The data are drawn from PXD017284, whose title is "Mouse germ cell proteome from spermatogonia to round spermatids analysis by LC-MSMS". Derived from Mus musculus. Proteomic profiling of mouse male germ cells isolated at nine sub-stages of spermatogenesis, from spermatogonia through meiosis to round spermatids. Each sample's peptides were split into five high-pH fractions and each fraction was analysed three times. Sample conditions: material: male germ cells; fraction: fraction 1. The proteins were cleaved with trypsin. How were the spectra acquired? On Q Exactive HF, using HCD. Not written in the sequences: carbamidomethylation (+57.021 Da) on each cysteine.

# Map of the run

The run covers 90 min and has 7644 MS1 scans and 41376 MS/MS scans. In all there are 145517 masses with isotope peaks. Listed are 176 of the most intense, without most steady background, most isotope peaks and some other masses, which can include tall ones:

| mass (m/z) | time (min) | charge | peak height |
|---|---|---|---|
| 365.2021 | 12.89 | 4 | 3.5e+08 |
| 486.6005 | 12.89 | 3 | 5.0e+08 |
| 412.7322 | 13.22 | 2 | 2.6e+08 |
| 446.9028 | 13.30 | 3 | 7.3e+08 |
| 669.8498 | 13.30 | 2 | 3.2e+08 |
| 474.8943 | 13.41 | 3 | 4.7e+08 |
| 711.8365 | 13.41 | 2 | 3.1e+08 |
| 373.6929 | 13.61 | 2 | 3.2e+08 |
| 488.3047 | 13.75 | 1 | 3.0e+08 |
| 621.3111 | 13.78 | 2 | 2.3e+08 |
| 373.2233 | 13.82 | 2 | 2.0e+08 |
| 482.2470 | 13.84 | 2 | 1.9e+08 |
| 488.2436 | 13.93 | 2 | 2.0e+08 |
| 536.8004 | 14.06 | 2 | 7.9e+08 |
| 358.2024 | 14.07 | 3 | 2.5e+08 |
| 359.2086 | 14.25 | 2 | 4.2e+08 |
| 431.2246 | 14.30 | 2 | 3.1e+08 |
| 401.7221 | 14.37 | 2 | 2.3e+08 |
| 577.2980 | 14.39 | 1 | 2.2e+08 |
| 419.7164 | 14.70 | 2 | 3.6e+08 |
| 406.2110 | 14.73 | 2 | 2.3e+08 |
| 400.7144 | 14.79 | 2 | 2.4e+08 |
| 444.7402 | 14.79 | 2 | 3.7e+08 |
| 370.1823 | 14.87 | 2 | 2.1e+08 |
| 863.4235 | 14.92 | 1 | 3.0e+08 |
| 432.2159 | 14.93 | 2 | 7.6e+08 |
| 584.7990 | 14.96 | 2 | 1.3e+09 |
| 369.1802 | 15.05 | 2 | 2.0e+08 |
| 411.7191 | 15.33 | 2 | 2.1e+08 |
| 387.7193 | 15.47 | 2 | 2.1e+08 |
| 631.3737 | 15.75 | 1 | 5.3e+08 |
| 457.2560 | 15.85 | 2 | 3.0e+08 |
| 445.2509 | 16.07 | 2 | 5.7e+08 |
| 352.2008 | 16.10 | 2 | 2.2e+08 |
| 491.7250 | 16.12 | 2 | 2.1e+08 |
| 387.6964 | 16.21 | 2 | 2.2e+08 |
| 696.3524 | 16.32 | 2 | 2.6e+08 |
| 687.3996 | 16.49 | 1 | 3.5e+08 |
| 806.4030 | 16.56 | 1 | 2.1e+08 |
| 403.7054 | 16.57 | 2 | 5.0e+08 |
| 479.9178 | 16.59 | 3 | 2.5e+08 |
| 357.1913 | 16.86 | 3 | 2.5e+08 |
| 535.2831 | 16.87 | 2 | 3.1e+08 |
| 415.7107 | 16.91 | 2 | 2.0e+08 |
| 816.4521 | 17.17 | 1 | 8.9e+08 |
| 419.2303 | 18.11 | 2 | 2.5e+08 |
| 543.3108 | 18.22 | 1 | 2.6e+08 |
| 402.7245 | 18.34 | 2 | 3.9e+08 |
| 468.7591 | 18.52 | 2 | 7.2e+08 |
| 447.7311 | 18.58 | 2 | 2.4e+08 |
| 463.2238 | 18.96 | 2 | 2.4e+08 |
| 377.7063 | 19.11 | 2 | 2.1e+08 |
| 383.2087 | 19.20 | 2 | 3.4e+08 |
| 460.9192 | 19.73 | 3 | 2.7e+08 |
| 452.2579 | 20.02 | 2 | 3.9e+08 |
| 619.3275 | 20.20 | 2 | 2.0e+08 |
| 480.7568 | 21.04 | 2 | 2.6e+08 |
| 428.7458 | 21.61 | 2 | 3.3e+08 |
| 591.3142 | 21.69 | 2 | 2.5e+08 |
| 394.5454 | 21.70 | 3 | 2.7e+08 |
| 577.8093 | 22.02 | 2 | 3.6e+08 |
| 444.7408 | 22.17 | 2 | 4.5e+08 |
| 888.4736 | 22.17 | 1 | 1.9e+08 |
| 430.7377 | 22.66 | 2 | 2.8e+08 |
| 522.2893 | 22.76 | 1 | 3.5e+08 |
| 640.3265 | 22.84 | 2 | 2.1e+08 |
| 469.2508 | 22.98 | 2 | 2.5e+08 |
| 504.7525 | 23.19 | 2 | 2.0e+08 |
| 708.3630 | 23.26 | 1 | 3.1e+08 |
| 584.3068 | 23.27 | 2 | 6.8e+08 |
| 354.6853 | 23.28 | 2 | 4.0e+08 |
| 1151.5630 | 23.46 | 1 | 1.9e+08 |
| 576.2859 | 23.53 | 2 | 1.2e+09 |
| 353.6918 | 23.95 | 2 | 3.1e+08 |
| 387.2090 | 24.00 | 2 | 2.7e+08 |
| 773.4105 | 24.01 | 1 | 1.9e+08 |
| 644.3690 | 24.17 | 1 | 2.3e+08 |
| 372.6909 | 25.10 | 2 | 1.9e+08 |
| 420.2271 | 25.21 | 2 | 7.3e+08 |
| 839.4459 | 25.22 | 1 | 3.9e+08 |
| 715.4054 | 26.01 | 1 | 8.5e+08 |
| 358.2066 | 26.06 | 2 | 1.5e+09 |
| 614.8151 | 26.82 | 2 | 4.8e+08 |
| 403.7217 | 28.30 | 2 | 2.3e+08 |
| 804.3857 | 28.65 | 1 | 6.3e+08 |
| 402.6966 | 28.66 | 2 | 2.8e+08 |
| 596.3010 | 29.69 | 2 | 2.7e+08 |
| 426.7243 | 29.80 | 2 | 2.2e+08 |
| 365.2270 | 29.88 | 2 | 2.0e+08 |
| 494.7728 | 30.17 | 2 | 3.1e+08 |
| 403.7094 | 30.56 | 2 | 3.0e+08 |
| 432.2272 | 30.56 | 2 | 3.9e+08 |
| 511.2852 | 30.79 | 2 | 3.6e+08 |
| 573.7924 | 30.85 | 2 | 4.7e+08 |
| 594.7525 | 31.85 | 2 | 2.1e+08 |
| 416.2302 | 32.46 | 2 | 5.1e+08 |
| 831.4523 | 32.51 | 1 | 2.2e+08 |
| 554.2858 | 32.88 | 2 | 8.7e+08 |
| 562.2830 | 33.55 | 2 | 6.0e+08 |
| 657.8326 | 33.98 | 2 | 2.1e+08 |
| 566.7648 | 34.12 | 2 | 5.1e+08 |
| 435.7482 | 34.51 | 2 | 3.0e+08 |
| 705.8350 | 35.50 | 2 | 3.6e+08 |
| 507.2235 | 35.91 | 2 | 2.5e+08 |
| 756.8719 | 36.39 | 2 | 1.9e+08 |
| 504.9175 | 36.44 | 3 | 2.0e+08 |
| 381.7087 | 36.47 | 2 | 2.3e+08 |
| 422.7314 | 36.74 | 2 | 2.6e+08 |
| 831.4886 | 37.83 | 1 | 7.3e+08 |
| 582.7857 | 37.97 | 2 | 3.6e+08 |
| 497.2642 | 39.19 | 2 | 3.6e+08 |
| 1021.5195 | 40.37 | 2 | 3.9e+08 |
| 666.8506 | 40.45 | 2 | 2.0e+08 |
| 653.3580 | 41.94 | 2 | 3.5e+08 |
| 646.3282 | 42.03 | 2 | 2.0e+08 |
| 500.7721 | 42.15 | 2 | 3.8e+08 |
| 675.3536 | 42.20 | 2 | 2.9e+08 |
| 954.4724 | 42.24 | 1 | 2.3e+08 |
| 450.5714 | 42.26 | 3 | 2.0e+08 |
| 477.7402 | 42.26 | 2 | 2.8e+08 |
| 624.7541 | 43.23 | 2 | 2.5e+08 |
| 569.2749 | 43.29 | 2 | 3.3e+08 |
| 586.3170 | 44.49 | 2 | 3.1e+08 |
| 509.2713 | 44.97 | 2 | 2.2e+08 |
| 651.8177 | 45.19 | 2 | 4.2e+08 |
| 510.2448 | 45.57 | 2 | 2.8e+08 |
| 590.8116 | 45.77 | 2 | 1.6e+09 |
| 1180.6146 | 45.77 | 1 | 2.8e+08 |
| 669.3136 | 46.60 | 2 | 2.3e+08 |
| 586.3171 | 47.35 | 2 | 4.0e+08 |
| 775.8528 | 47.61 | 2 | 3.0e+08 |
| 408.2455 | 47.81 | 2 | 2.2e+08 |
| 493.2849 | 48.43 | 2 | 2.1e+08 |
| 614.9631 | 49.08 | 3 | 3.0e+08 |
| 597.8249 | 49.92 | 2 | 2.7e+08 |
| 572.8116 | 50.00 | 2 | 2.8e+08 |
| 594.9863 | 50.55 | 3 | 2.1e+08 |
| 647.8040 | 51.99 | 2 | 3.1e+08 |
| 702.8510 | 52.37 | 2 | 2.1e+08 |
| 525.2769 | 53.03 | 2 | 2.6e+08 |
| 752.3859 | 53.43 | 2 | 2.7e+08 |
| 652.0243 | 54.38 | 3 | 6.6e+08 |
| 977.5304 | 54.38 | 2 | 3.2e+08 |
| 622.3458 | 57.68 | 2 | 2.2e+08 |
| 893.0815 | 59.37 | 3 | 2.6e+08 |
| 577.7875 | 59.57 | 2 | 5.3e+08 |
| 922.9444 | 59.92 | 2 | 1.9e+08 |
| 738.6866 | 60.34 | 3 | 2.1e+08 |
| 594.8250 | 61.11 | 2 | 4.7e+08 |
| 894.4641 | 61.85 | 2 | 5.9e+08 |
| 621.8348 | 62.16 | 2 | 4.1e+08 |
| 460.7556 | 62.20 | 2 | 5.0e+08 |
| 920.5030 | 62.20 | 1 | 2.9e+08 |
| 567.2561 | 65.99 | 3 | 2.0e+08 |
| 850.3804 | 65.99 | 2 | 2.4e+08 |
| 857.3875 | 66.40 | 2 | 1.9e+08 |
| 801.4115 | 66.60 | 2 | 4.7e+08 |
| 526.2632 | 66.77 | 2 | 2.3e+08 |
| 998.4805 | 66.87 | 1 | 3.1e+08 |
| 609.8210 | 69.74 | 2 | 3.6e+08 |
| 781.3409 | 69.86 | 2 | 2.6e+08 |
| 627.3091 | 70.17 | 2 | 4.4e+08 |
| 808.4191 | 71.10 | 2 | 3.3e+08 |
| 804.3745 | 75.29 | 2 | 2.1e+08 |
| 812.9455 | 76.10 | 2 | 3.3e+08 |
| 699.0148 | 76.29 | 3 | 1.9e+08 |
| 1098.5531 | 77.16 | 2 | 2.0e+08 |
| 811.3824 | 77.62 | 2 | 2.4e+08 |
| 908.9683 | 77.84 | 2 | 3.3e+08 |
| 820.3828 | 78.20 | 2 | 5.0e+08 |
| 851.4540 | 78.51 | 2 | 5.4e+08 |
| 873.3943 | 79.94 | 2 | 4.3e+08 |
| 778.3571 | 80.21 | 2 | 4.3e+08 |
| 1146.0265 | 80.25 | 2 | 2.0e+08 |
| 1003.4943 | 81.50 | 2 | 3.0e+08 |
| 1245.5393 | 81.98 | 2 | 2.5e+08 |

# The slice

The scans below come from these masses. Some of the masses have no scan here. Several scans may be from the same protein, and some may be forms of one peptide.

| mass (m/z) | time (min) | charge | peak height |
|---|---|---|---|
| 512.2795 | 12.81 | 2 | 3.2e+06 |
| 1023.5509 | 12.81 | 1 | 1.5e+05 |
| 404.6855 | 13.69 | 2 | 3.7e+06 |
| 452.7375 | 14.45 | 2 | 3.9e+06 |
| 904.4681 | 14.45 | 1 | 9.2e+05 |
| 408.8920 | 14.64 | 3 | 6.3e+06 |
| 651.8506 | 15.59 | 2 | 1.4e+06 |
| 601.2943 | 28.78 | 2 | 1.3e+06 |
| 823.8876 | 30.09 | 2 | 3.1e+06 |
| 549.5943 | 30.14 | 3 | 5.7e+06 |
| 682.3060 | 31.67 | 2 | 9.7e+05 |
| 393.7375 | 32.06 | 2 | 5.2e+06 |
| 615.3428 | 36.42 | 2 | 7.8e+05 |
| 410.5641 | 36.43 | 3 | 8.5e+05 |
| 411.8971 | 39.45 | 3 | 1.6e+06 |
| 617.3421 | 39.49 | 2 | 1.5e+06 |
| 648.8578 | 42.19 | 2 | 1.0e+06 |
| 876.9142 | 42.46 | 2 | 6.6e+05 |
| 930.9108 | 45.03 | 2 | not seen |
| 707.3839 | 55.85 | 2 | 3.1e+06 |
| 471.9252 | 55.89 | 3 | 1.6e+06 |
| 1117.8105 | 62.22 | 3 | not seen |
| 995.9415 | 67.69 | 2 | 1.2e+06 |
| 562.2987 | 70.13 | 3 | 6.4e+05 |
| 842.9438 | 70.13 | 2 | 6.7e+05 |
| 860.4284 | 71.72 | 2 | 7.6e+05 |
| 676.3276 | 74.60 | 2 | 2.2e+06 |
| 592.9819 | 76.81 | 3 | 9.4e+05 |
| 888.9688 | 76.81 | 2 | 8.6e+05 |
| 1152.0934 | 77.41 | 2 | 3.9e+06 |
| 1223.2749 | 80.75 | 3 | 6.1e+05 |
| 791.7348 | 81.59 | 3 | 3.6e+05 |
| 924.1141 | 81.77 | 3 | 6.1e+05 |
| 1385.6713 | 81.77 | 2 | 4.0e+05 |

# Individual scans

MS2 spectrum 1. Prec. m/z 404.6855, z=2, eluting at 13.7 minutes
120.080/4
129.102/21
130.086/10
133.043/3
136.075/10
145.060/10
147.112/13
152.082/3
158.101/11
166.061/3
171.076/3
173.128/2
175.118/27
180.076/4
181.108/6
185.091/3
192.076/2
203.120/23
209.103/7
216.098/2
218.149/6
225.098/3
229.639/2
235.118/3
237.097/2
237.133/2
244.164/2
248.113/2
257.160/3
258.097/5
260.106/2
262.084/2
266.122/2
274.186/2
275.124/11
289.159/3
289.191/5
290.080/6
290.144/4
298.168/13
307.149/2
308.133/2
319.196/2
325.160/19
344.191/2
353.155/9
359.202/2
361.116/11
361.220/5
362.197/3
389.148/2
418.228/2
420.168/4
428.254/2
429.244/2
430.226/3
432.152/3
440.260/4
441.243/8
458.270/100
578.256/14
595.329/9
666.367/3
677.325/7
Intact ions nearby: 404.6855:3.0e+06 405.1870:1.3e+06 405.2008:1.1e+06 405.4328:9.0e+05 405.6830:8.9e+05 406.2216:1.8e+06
What each peak is: y1-H2O = 129.102, y1-NH3 = 130.086, immonium C(cam) = 133.043, y1 = 147.112, a2 = 203.120, y2 = 218.149, y4 = 418.228, y5 = 578.256, y6 = 677.325
Peptide call: MVCEAAK - 0.99

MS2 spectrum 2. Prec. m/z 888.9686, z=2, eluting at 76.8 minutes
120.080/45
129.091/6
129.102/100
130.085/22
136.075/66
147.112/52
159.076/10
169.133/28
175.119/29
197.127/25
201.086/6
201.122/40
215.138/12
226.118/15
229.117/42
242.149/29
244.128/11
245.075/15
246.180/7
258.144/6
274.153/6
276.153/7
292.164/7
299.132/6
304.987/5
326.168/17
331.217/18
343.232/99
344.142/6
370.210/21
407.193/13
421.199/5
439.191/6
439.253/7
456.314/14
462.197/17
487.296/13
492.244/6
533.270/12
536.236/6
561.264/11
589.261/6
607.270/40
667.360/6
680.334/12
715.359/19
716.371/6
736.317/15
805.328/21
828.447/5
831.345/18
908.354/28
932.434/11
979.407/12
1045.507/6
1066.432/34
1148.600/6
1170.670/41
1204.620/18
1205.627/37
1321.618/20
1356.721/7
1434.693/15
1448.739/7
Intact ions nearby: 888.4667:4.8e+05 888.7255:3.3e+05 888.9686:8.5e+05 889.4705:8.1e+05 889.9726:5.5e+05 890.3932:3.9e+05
What each peak is: immonium F = 120.080, y1-H2O = 129.102, y1-NH3 = 130.085, immonium Y = 136.075, y1 = 147.112, y2 = 246.180, b2-H2O = 274.153, b2 = 292.164, int(PVE) = 326.168, y3 = 343.232, b3 = 421.199, int(PVEL) = 439.253, y4 = 456.314, b4 = 492.244, b5-H2O = 589.261, b5 = 607.270, int(PVELFE) = 715.359, b8 = 932.434, b9 = 1045.507, y10 = 1170.670, b11 = 1321.618, y12 = 1356.721, b12 = 1434.693
Peptide call: KYEADPVELFEIPVK - 0.99

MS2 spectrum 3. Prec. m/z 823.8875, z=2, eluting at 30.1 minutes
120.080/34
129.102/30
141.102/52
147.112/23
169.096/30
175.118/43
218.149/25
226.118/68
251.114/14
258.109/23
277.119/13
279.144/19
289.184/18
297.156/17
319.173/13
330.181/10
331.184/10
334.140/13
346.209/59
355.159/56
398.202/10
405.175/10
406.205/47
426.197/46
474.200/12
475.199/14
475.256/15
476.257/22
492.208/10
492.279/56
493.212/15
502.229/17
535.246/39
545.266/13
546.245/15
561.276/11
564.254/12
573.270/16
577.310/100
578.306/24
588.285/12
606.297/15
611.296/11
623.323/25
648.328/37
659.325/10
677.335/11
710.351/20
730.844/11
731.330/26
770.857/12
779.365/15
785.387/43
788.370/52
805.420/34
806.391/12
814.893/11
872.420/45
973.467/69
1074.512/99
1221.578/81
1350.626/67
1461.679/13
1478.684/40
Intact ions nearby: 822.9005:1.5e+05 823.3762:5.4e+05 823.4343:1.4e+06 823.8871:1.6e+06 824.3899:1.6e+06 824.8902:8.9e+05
What each peak is: immonium F = 120.080, a2 = 141.102, b2 = 169.096, y1 = 175.118, int(PQ) = 226.118, int(QE) = 258.109, int(EF) = 277.119, b3-H2O = 279.144, b3 = 297.156, y3 = 319.173, int(PQE) = 355.159, a4 = 398.202, int(QEF) = 405.175, y4 = 406.205, b4 = 426.197, int(PQEF) = 502.229, y5 = 535.246, b5 = 573.270, y11^2 = 611.296, y6 = 648.328, y13-H2O^2 = 730.844, y13-NH3^2 = 731.330, y14-H2O^2 = 779.365, y7 = 785.387, y14^2 = 788.370, prec-H2O^2 = 814.893, y8 = 872.420, y9 = 973.467, y10 = 1074.512, y11 = 1221.578, y12 = 1350.626, y13 = 1478.684
Peptide call: APQEFTTSHLESGSR - 0.99

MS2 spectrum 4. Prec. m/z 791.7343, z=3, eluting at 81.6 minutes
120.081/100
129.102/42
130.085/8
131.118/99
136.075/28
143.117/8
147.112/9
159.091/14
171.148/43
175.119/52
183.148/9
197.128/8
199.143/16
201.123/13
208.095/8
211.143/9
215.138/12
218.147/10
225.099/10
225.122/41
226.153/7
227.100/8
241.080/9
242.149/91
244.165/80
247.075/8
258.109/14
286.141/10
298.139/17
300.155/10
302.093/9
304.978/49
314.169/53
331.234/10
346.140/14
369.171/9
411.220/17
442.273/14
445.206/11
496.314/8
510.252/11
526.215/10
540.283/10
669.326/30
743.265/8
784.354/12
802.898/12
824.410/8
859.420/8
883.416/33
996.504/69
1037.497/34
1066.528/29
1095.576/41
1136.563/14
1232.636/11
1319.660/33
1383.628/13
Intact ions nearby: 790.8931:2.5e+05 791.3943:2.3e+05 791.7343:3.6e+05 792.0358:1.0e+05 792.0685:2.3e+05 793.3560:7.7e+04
What each peak is: y1 = 175.119, b2-NH3 = 225.122, b2 = 242.149, int(LAD) = 300.155, b5-NH3 = 526.215, y4 = 540.283, y5 = 669.326, y6 = 784.354, y14^2 = 802.898, y7 = 883.416, y8 = 996.504, b10-NH3 = 1037.497, y19^2 = 1066.528, y9 = 1095.576, y10 = 1232.636, y11 = 1319.660
Peptide call: LQEDGLLADVSHVIVDEVHER - 0.99
Another precursor seems to contribute: VVDMVDVTEDFLAK [z=2] - y1 = 147.112, b2 = 199.143, y2 = 218.147, b3 = 314.169, y3 = 331.234, b4 = 445.206, b8 = 859.420

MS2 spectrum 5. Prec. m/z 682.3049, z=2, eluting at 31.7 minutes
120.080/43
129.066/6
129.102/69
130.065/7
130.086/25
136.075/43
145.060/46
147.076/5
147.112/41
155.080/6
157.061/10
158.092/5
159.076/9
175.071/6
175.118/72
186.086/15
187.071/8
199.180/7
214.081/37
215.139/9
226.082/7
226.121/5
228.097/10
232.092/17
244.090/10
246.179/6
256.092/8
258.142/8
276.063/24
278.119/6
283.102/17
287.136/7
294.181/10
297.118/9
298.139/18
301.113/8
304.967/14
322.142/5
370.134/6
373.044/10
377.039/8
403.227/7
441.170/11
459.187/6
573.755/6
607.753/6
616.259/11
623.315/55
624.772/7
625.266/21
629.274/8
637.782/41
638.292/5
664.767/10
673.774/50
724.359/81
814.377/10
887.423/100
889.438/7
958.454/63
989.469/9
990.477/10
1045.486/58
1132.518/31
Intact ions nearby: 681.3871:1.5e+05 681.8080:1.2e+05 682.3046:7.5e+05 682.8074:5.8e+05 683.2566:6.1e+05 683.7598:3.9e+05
What each peak is: immonium Y = 136.075, b2 = 145.060, int(SS-CO) = 147.076, int(SS-H2O) = 157.061, y1-NH3 = 158.092, int(SA) = 159.076, int(SS) = 175.071, y1 = 175.118, b3-H2O = 214.081, b3 = 232.092, y2-NH3 = 287.136, b4-H2O = 301.113, y3 = 403.227, b6-H2O = 459.187, y5 = 623.315, y6 = 724.359, y7 = 887.423, y8 = 958.454, y9 = 1045.486, y10 = 1132.518
Peptide call: SGSSSAYTGYVER - 0.99

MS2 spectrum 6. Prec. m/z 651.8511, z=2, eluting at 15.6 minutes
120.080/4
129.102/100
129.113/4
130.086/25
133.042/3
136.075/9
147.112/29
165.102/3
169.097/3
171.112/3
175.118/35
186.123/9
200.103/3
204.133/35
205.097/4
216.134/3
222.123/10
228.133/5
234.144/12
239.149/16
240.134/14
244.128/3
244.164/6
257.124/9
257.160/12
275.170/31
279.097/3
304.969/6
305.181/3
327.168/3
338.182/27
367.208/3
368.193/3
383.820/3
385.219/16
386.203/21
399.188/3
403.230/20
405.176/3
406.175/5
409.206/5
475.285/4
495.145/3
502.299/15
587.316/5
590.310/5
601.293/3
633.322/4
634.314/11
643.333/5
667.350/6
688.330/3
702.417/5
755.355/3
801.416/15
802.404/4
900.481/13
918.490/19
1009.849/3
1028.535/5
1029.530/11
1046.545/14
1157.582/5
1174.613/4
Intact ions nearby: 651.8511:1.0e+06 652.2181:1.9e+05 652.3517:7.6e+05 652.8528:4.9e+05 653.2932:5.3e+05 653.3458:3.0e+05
What each peak is: y1-H2O = 129.102, y1-NH3 = 130.086, y1 = 147.112, y2-H2O = 186.123, int(QA) = 200.103, y2 = 204.133, int(VQ) = 228.133, b2-H2O = 239.149, b2-NH3 = 240.134, int(QQ) = 257.124, b2 = 257.160, y3 = 275.170, b3-H2O = 367.208, b3-NH3 = 368.193, b3 = 385.219, y4-NH3 = 386.203, y4 = 403.230, y5 = 502.299, b5 = 601.293, prec-NH3^2 = 643.333, b6 = 688.330, y7 = 702.417, b7 = 801.416, b8 = 900.481, y9 = 918.490, b9 = 1028.535, y10-NH3 = 1029.530, y10 = 1046.545, y11-NH3 = 1157.582, y11 = 1174.613
Peptide call: KQQSESLVQAGK - 0.99

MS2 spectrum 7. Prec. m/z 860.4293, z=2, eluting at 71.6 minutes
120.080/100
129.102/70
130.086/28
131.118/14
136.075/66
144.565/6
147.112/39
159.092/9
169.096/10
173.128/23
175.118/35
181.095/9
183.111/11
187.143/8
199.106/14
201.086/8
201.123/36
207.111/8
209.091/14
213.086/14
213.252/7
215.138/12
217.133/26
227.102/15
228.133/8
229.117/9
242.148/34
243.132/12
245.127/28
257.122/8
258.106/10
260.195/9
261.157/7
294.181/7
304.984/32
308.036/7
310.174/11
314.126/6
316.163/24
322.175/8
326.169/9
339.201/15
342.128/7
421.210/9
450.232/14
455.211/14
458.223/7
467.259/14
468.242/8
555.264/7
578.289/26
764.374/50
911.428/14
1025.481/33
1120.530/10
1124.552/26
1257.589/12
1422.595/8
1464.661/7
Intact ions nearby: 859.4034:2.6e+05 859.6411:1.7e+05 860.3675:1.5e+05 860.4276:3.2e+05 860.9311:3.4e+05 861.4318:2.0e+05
What each peak is: immonium F = 120.080, y1-H2O = 129.102, y1-NH3 = 130.086, immonium Y = 136.075, y1 = 147.112, a2 = 199.106, int(DL-CO) = 201.123, b2-H2O = 209.091, int(PD) = 213.086, int(LE-CO) = 215.138, int(FP-CO) = 217.133, b2 = 227.102, int(QV) = 228.133, int(DL) = 229.117, int(LQ) = 242.148, int(LE) = 243.132, int(FP) = 245.127, int(QQ) = 257.122, y2 = 310.174, b3-H2O = 322.175, int(PDL) = 326.169, int(PLQ) = 339.201, y3-H2O = 421.210, b4-H2O = 450.232, int(PDLE) = 455.211, int(PLQQ) = 467.259, b4 = 468.242, b5-H2O = 578.289, y6 = 764.374, y7 = 911.428, y8 = 1025.481, y9 = 1124.552
Peptide call: EPLQQVNFPDLEYK - 0.99

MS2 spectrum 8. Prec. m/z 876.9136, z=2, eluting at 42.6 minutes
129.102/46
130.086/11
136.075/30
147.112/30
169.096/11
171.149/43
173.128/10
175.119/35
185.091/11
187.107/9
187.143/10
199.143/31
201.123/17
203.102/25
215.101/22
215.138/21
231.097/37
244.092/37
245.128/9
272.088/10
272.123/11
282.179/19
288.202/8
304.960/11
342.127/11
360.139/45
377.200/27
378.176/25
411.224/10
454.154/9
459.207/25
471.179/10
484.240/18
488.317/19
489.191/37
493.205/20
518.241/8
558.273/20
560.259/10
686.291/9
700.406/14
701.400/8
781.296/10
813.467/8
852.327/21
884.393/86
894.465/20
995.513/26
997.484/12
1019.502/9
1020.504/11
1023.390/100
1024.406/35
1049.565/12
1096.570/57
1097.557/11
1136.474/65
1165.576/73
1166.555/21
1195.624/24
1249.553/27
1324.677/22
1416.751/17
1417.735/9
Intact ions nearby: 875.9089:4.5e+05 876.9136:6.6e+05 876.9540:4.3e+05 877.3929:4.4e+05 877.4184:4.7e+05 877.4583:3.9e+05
What each peak is: y1-H2O = 129.102, y1-NH3 = 130.086, immonium Y = 136.075, y1 = 147.112, b3-H2O = 272.088, int(PAI) = 282.179, b5-H2O = 471.179, y4 = 484.240, b5 = 489.191, y6 = 686.291, y8 = 884.393, y9 = 997.484, y11 = 1165.576
Peptide call: SSDQAVPAIPTSN[Deamidated]SYSK - 0.90

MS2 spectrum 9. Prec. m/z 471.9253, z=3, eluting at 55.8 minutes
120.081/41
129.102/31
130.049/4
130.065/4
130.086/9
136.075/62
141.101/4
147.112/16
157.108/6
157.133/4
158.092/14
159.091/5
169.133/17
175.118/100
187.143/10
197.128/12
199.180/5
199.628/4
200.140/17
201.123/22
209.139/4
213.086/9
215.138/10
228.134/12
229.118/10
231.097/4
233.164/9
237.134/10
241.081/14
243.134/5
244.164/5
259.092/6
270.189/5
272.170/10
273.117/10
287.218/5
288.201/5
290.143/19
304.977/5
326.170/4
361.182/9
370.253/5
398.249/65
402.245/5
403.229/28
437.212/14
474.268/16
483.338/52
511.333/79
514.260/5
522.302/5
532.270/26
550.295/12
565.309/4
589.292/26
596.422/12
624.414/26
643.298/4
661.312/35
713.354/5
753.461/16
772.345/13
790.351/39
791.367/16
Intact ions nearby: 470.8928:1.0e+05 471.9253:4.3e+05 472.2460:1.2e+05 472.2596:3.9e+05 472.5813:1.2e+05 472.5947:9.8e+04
What each peak is: y1-H2O = 157.108, y1-NH3 = 158.092, y1 = 175.118, b3^2 = 199.628, int(LD-CO) = 201.123, int(LE-CO) = 215.138, int(LD) = 229.118, int(EE-CO) = 231.097, int(EE-H2O) = 241.081, int(LE) = 243.134, int(EE) = 259.092, b2 = 270.189, y2-NH3 = 273.117, y2 = 290.143, a3 = 370.253, b3 = 398.249, y3 = 403.229, a4 = 483.338, b4 = 511.333, y4-H2O = 514.260, y4 = 532.270, a5 = 596.422, b5 = 624.414, y5-H2O = 643.298, y5 = 661.312, b6 = 753.461, y6-H2O = 772.345, y6 = 790.351
Peptide call: RIQLLEEELDR - 0.99

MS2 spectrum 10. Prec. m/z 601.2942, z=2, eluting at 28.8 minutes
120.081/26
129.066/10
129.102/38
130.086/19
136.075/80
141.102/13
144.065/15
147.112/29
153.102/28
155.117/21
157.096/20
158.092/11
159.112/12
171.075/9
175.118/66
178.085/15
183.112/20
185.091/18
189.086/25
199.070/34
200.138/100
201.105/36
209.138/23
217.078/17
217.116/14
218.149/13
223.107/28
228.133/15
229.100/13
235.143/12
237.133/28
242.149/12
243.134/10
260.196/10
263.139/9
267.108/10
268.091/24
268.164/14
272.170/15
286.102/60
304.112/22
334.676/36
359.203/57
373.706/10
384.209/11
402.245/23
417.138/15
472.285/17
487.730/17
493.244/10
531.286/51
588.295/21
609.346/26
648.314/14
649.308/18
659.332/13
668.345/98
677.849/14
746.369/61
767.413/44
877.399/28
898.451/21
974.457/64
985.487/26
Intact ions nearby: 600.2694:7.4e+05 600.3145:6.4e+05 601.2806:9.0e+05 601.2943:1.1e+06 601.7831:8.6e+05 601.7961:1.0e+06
What each peak is: y1-H2O = 129.102, y1-NH3 = 130.086, y1 = 147.112, a2 = 200.138, y2 = 218.149, b2 = 228.133, y10^2 = 487.730, y6 = 588.295, y7 = 659.332, y8 = 746.369, y9 = 877.399, y10 = 974.457
Peptide call: NIPMSAGPSEAK - 0.99
Another precursor seems to contribute: DTSMVHELNR [z=2] - y1 = 175.118, b2 = 217.078, b3 = 304.112, y3 = 402.245, y4 = 531.286, y5 = 668.345, y6 = 767.413, y7 = 898.451, y8 = 985.487

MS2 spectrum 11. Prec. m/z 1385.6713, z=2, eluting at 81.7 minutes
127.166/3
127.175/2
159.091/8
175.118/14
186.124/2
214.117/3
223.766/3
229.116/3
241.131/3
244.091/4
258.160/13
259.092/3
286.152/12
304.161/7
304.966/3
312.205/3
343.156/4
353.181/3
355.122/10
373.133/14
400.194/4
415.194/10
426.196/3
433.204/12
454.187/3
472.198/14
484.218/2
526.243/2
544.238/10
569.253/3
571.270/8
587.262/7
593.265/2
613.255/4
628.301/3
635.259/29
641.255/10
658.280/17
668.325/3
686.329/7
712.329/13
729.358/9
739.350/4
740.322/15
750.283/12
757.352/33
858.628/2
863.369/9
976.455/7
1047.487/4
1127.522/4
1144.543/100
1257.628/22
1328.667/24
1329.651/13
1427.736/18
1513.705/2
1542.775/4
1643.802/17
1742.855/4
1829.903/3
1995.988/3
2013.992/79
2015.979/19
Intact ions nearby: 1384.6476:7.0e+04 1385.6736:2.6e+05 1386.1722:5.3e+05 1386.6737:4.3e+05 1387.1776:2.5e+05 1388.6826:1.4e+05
What each peak is: immonium W = 159.091, y1 = 175.118, int(NV-CO) = 186.124, int(NV) = 214.117, int(VE) = 229.116, int(EN) = 244.091, a2 = 258.160, int(EE) = 259.092, b2 = 286.152, y2 = 304.161, int(EEN-H2O) = 355.122, int(EEN) = 373.133, b3 = 415.194, y3 = 433.204, int(VEEN) = 472.198, b4 = 544.238, int(PSSVTD) = 587.262, y5 = 635.259, b5-NH3 = 641.255, b5 = 658.280, a6 = 729.358, b6-H2O = 739.350, b6-NH3 = 740.322, y6 = 750.283, b6 = 757.352, y7 = 863.369, y8 = 976.455, y9 = 1047.487, b10 = 1127.522, y10 = 1144.543, y11 = 1257.628, y12 = 1328.667, y13 = 1427.736, b14 = 1513.705, y14 = 1542.775, y15 = 1643.802, y16 = 1742.855, y17 = 1829.903, y19-H2O = 1995.988, y19 = 2013.992
Peptide call: WVEENVPSSVTDVALPALLDSDEER - 0.99

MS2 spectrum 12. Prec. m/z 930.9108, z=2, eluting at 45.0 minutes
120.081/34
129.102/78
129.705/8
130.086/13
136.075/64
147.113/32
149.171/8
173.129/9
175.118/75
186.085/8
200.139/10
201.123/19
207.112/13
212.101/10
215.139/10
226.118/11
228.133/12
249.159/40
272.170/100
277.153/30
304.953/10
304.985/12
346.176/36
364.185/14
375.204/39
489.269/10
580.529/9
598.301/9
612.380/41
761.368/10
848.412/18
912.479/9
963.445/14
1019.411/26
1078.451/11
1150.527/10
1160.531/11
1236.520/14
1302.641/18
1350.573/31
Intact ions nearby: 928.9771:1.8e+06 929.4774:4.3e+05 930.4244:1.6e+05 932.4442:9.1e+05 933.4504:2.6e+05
What each peak is: immonium F = 120.081, y1-H2O = 129.102, y1-NH3 = 130.086, immonium Y = 136.075, y1 = 147.113, a2 = 249.159, b2 = 277.153, b3-H2O = 346.176, b3 = 364.185, y4 = 489.269, y8 = 761.368, y9 = 848.412, y10 = 963.445, y11 = 1078.451, y13 = 1236.520, y14 = 1350.573
Peptide call: IYSFNSAN[Deamidated]DSGGSANLDK - 0.98

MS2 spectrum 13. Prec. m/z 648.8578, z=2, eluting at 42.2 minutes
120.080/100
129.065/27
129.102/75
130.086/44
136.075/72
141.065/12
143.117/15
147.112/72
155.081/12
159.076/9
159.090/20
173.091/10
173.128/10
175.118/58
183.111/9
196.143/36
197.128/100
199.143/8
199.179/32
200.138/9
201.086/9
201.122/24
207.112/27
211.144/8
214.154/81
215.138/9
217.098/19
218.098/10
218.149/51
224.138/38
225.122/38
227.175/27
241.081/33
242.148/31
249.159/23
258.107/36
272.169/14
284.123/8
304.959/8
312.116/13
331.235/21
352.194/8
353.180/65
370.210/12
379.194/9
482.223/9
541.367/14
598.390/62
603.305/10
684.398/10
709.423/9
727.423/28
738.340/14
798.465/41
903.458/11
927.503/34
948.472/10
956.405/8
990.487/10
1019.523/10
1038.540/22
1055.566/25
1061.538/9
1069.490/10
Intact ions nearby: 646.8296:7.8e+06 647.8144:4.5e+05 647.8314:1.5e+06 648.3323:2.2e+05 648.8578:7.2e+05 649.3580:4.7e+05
What each peak is: y1-H2O = 129.102, y1-NH3 = 130.086, y1 = 147.112, int(GP) = 155.081, int(EA-CO) = 173.091, int(LL-CO) = 199.179, y2-H2O = 200.138, int(EA) = 201.086, y2-NH3 = 201.122, int(PL) = 211.144, a2 = 214.154, y2 = 218.149, b2-H2O = 224.138, b2-NH3 = 225.122, int(LL) = 227.175, b2 = 242.148, int(QE) = 258.107, int(EGP) = 284.123, y3 = 331.235, b3-H2O = 352.194, b3-NH3 = 353.180, b3 = 370.210, b4-NH3 = 482.223, y5 = 541.367, y6 = 598.390, y7-H2O = 709.423, y7 = 727.423, b7-H2O = 738.340, y8 = 798.465, y9 = 927.503, b9-H2O = 948.472, y10-NH3 = 1038.540, y10 = 1055.566
Peptide call: QLQEAEGPLLAK - 0.99

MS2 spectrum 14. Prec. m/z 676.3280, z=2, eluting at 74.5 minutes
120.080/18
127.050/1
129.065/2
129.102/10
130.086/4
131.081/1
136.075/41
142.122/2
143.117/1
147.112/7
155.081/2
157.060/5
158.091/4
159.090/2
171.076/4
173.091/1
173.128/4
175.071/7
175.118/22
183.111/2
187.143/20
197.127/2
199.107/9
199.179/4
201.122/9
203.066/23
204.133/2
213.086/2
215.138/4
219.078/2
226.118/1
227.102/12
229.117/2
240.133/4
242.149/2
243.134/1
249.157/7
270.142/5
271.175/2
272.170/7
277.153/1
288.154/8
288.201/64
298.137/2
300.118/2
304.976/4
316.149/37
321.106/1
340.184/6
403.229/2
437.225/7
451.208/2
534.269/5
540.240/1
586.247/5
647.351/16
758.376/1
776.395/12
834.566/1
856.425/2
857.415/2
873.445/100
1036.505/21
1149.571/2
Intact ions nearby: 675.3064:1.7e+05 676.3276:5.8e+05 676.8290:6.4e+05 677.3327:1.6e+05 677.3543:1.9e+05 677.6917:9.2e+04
What each peak is: immonium Y = 136.075, y1-NH3 = 158.091, a2 = 175.071, y1 = 175.118, int(PE-CO) = 199.107, int(DI-CO) = 201.122, b2 = 203.066, int(EL-CO) = 215.138, int(PE) = 227.102, int(DI) = 229.117, int(EL) = 243.134, int(IY-CO) = 249.157, y2-NH3 = 271.175, int(IY) = 277.153, a3 = 288.154, y2 = 288.201, b3-H2O = 298.137, b3 = 316.149, int(PEL) = 340.184, y3 = 403.229, y7^2 = 437.225, y4 = 534.269, int(PELMD) = 586.247, y5 = 647.351, y6-H2O = 758.376, y6 = 776.395, y7-NH3 = 856.425, y7 = 873.445, y8 = 1036.505
Peptide call: SDIYPELMDLR - 0.99

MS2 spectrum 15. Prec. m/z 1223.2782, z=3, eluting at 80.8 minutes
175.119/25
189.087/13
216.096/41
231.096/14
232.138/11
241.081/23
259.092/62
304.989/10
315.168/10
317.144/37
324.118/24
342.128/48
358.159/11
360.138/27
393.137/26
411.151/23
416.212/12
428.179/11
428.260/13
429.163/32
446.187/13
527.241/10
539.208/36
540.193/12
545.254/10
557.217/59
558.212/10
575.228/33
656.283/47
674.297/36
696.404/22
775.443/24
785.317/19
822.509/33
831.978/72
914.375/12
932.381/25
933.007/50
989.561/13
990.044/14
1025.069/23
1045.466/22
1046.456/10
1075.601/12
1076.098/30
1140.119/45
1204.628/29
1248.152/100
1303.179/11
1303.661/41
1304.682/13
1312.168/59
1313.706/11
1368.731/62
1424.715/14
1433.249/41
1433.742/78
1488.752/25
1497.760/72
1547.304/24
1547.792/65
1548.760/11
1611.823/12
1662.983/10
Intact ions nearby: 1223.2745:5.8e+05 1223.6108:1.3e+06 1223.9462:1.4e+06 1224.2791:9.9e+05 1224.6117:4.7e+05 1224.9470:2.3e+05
What each peak is: y1 = 175.119, int(TS) = 189.087, int(SQ) = 216.096, a2 = 231.096, y2 = 232.138, b2-H2O = 241.081, b2 = 259.092, int(SQV) = 315.168, int(TSQ) = 317.144, b3-H2O = 342.128, int(VEE) = 358.159, b3 = 360.138, int(TSQV) = 416.212, y4 = 428.260, b4-H2O = 429.163, int(ETSQ) = 446.187, b5-H2O = 557.217, b5-NH3 = 558.212, b5 = 575.228, b6-H2O = 656.283, b6 = 674.297, y13^2 = 696.404, y15^2 = 775.443, b7-H2O = 785.317, y8 = 822.509, y16^2 = 831.978, b8-H2O = 914.375, b8 = 932.381, y18^2 = 933.007, y19^2 = 989.561, y20^2 = 1025.069, b9 = 1045.466, y21^2 = 1075.601, y22^2 = 1140.119, y23^2 = 1204.628, y24^2 = 1248.152, y25-H2O^2 = 1303.179, y25-NH3^2 = 1303.661, y25^2 = 1312.168, y26^2 = 1368.731, y27-NH3^2 = 1424.715, y27^2 = 1433.249, y27^2 isotope = 1433.742, y28-H2O^2 = 1488.752, y28^2 = 1497.760, y29^2 = 1547.304, y16 = 1662.983
Peptide call: EETSQVEELQSEETAISDLSAGENIRPLALPVGR - 0.99

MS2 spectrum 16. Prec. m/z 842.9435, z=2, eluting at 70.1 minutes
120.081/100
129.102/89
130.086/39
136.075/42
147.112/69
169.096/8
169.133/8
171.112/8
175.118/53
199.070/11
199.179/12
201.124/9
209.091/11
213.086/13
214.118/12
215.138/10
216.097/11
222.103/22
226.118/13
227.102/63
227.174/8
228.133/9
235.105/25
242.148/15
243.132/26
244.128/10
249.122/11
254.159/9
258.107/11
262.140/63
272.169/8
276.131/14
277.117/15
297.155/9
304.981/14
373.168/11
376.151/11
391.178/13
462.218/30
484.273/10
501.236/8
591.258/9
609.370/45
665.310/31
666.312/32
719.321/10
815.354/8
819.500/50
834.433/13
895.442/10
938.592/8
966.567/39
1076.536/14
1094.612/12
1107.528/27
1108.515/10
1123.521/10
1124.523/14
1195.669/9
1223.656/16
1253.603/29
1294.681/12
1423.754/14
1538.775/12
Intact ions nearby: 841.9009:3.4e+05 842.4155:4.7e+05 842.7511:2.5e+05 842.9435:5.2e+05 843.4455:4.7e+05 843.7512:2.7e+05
What each peak is: immonium F = 120.081, y1-H2O = 129.102, y1-NH3 = 130.086, y1 = 147.112, int(IL-CO) = 199.179, int(PE-H2O) = 209.091, int(EI-CO) = 215.138, int(PE) = 227.102, int(IL) = 227.174, int(EI) = 243.132, y2-H2O = 244.128, b2 = 254.159, int(QE) = 258.107, y2 = 262.140, int(FQ) = 276.131, y3-H2O = 373.168, y3 = 391.178, y4 = 462.218, y5 = 591.258, b5 = 609.370, y6 = 719.321, b7 = 819.500, prec-NH3^2 = 834.433, b8 = 966.567, y9 = 1076.536, b9 = 1094.612, a10 = 1195.669, b10 = 1223.656, b12 = 1423.754, b13 = 1538.775
Peptide call: RPEILPLFQEAEDK - 0.99

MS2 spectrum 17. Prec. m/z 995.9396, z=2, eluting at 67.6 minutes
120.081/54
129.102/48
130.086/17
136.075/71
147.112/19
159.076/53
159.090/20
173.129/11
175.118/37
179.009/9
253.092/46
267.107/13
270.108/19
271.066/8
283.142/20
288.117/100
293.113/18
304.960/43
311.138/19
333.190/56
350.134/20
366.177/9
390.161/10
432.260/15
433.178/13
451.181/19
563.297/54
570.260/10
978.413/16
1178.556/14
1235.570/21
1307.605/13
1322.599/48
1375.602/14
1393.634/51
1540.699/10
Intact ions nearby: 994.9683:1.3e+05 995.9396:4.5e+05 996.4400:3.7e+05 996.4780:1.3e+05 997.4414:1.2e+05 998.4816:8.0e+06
What each peak is: immonium F = 120.081, y1-H2O = 129.102, y1-NH3 = 130.086, immonium Y = 136.075, y1 = 147.112, b2 = 159.076, immonium W = 159.090, b3-H2O = 270.108, int(YF-CO) = 283.142, b3 = 288.117, int(EY) = 293.113, int(YF) = 311.138, y2 = 333.190, int(GEY) = 350.134, y3 = 432.260, b4 = 451.181, y4 = 563.297, y10 = 1178.556, y11 = 1235.570, y12 = 1322.599, y13 = 1393.634, y14 = 1540.699
Peptide call: TGEYFASGGSDEQVMVWK - 0.99

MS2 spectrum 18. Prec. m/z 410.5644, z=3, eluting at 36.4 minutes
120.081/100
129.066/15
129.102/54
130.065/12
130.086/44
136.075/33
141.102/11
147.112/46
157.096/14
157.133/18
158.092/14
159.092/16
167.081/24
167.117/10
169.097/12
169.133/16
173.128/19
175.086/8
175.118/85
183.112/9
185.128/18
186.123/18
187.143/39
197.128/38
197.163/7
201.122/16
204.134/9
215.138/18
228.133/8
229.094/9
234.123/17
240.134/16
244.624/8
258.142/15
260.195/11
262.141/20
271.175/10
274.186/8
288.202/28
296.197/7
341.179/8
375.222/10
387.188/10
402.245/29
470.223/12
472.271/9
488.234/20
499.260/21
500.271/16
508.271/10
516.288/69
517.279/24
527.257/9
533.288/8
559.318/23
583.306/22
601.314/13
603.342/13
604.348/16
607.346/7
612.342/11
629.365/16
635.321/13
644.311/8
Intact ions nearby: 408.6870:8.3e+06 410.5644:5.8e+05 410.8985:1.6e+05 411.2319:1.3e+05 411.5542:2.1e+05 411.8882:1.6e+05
What each peak is: y1-NH3 = 158.092, y1 = 175.118, b2-H2O = 240.134, b2 = 258.142, y2-NH3 = 271.175, y2 = 288.202, b3 = 387.188, y3 = 402.245, a4 = 472.271, y4-NH3 = 499.260, b4 = 500.271, y4 = 516.288, b5-H2O = 583.306, b5 = 601.314, y5-NH3 = 612.342, y5 = 629.365
Peptide call: KEELTLNNIR - 0.99

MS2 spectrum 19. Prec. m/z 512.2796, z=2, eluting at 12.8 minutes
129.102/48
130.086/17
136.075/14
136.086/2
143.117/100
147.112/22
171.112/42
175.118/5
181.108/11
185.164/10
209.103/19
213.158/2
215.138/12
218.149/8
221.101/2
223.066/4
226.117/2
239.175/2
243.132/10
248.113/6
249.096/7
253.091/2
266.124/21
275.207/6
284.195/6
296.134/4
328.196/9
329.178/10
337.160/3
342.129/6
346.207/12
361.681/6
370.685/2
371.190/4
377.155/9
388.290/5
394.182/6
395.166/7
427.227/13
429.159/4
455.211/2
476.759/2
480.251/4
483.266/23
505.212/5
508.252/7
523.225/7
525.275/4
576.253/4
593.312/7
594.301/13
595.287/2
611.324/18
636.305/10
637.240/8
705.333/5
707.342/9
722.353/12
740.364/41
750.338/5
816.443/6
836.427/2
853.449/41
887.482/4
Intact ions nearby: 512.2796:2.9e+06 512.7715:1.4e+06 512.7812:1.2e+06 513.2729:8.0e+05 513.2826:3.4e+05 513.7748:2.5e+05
What each peak is: y1-H2O = 129.102, y1-NH3 = 130.086, a2 = 143.117, y1 = 147.112, b2 = 171.112, int(VI-CO) = 185.164, int(VI) = 213.158, int(IE-CO) = 215.138, y2 = 218.149, int(IE) = 243.132, int(QH) = 266.124, b3 = 284.195, y3-H2O = 328.196, y3-NH3 = 329.178, int(HQA) = 337.160, y3 = 346.207, y6-H2O^2 = 361.681, y6^2 = 370.685, int(IEQ) = 371.190, int(EQH-H2O) = 377.155, int(QHQ) = 394.182, int(EQH) = 395.166, y7^2 = 427.227, y8^2 = 476.759, y4 = 483.266, int(IEQH) = 508.252, int(EQHQ) = 523.225, y5-NH3 = 594.301, y5 = 611.324, y6-H2O = 722.353, y6 = 740.364, y7-NH3 = 836.427, y7 = 853.449
Peptide call: AVIEQHQAK - 0.99
Another precursor seems to contribute: HASPEDIKK [z=2] - b2 = 209.103, y2 = 275.207, b3 = 296.134, y3 = 388.290, b7 = 750.338, y7 = 816.443, y8 = 887.482

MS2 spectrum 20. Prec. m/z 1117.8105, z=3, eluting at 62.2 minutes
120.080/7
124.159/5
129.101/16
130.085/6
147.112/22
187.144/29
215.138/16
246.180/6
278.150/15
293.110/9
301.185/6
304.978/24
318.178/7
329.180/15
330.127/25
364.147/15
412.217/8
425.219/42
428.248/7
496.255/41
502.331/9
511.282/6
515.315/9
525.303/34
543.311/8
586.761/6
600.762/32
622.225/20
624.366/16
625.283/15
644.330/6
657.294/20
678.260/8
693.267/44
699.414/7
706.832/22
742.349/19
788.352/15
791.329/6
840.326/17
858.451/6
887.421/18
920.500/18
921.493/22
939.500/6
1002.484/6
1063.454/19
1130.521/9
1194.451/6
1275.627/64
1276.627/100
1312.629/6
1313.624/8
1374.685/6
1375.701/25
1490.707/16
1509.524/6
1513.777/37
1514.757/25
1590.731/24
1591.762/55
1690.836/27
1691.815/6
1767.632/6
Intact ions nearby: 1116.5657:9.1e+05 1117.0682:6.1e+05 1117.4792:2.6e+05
What each peak is: no assignments
Peptide call: not identified

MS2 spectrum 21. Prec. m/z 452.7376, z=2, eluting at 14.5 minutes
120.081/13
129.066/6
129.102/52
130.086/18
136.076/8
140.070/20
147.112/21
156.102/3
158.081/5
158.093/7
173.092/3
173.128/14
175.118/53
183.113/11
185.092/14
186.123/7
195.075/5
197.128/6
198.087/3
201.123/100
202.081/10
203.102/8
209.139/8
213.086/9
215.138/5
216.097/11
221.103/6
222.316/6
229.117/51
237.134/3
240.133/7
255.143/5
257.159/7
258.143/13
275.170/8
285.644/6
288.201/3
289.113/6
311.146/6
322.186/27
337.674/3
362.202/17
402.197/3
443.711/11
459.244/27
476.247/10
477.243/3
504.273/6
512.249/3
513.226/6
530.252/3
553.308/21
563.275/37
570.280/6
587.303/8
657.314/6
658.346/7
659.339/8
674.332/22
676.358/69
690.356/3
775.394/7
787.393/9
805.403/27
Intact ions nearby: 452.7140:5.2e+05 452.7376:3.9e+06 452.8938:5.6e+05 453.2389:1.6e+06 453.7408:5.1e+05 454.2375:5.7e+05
What each peak is: y1-H2O = 129.102, y1-NH3 = 130.086, y1 = 147.112, int(SQ-H2O) = 198.087, a2 = 201.123, int(SN) = 202.081, int(SQ) = 216.097, b2 = 229.117, y2-H2O = 257.159, y2-NH3 = 258.143, y2 = 275.170, int(SNS) = 289.113, y3 = 362.202, int(LSNS) = 402.197, y4 = 476.247, y5 = 563.275, y6-H2O = 658.346, y6-NH3 = 659.339, y6 = 676.358, y7-H2O = 787.393, y7 = 805.403
Peptide call: VELSNSQK - 0.99

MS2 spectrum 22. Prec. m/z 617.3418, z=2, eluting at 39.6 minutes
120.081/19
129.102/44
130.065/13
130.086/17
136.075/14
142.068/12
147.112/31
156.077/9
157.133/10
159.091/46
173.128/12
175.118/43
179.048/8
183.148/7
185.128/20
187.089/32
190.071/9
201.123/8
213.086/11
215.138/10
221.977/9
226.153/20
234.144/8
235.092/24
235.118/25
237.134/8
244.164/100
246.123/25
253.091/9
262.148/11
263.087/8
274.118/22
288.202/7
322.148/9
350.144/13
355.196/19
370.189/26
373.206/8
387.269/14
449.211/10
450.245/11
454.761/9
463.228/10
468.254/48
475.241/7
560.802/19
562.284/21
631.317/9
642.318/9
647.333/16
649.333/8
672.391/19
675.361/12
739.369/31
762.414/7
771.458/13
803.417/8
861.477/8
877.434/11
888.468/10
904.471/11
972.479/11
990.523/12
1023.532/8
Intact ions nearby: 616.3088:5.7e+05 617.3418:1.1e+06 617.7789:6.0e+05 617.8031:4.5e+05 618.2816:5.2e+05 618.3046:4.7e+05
What each peak is: y1-H2O = 129.102, y1-NH3 = 130.086, y1 = 147.112, a2 = 183.148, y2-H2O = 226.153, y2 = 244.164, int(PDH) = 350.144, y3-H2O = 355.196, y3 = 373.206, int(PDHV) = 449.211, y8^2 = 454.761, b4 = 463.228, y10^2 = 560.802, b6-H2O = 631.317, b6 = 649.333, y6 = 672.391, b7 = 762.414, y7 = 771.458, b8 = 861.477, b9 = 990.523, y9 = 1023.532
Peptide call: LPDHVSIVEPK - 0.99

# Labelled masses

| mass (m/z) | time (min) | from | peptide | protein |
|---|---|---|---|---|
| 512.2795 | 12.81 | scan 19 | AVIEQHQAK | Urb1 |
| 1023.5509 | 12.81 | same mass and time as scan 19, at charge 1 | AVIEQHQAK | Urb1 |
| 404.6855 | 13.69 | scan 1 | MVCEAAK | Urb1 |
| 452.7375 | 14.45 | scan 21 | VELSNSQK | Zwilch |
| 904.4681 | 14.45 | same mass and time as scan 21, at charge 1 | VELSNSQK | Zwilch |
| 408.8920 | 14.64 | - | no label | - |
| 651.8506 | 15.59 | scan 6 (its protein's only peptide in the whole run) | KQQSESLVQAGK | Morc1 (rests on one peptide) |
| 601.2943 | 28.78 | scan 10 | NIPMSAGPSEAK | Inpp5d |
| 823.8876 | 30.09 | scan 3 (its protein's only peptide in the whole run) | APQEFTTSHLESGSR | Adpgk (rests on one peptide) |
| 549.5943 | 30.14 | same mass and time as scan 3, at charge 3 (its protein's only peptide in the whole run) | APQEFTTSHLESGSR | Adpgk (rests on one peptide) |
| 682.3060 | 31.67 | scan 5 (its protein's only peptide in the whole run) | SGSSSAYTGYVER | Mttp (rests on one peptide) |
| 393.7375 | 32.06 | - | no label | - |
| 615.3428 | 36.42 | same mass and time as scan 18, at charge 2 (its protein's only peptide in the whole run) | KEELTLNNIR | Ddx25 (rests on one peptide) |
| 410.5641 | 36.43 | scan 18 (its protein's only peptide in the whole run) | KEELTLNNIR | Ddx25 (rests on one peptide) |
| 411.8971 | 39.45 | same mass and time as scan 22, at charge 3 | LPDHVSIVEPK | Rps3 |
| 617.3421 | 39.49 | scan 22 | LPDHVSIVEPK | Rps3 |
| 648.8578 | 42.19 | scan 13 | QLQEAEGPLLAK | Cpap |
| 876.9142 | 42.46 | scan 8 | SSDQAVPAIPTSN[Deamidated]SYSK | Mark2 |
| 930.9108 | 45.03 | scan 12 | IYSFNSAN[Deamidated]DSGGSANLDK | Dhx29 |
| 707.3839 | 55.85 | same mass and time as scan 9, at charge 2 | RIQLLEEELDR | Tpm4 |
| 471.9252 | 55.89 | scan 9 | RIQLLEEELDR | Tpm4 |
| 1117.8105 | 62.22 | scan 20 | no label | - |
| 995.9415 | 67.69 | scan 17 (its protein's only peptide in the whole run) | TGEYFASGGSDEQVMVWK | Poc1a (rests on one peptide) |
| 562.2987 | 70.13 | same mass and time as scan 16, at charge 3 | RPEILPLFQEAEDK | Dync2h1 |
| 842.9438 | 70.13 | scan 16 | RPEILPLFQEAEDK | Dync2h1 |
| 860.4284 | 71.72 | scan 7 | EPLQQVNFPDLEYK | Cpap |
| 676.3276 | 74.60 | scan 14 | SDIYPELMDLR | Gpcpd1 |
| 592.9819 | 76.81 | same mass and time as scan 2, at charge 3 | KYEADPVELFEIPVK | Gpcpd1 |
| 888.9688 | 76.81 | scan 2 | KYEADPVELFEIPVK | Gpcpd1 |
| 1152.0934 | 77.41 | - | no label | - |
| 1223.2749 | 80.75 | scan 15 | EETSQVEELQSEETAISDLSAGENIRPLALPVGR | Zwilch |
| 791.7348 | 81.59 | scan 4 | LQEDGLLADVSHVIVDEVHER | Dhx29 |
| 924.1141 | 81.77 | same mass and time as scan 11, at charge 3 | WVEENVPSSVTDVALPALLDSDEER | Tmem87a |
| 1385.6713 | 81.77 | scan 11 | WVEENVPSSVTDVALPALLDSDEER | Tmem87a |

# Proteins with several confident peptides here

- Scans 1 and 19: 2 peptides of Nucleolar pre-ribosomal-associated protein 1 (Urb1, Q571H0). These scans cover residues 1999-2007 and 2240-2246 of its 2274 residues.
- Scans 2 and 14: 2 peptides of Glycerophosphocholine phosphodiesterase GPCPD1 (Gpcpd1, Q8C0L9). These scans cover residues 387-401 and 532-542 of its 675 residues.
- Scans 4 and 12: 2 peptides of ATP-dependent RNA helicase DHX29 (Dhx29, Q6PGC1). These scans cover residues 64-81 and 686-706 of its 1365 residues.
- Scans 7 and 13: 2 peptides of Centrosomal P4.1-associated protein (Cpap, Q569L8). These scans cover residues 345-356 and 1133-1146 of its 1344 residues.
- Scans 15 and 21: 2 peptides of Protein zwilch homolog (Zwilch, Q8R060). These scans cover residues 72-105 and 531-538 of its 589 residues.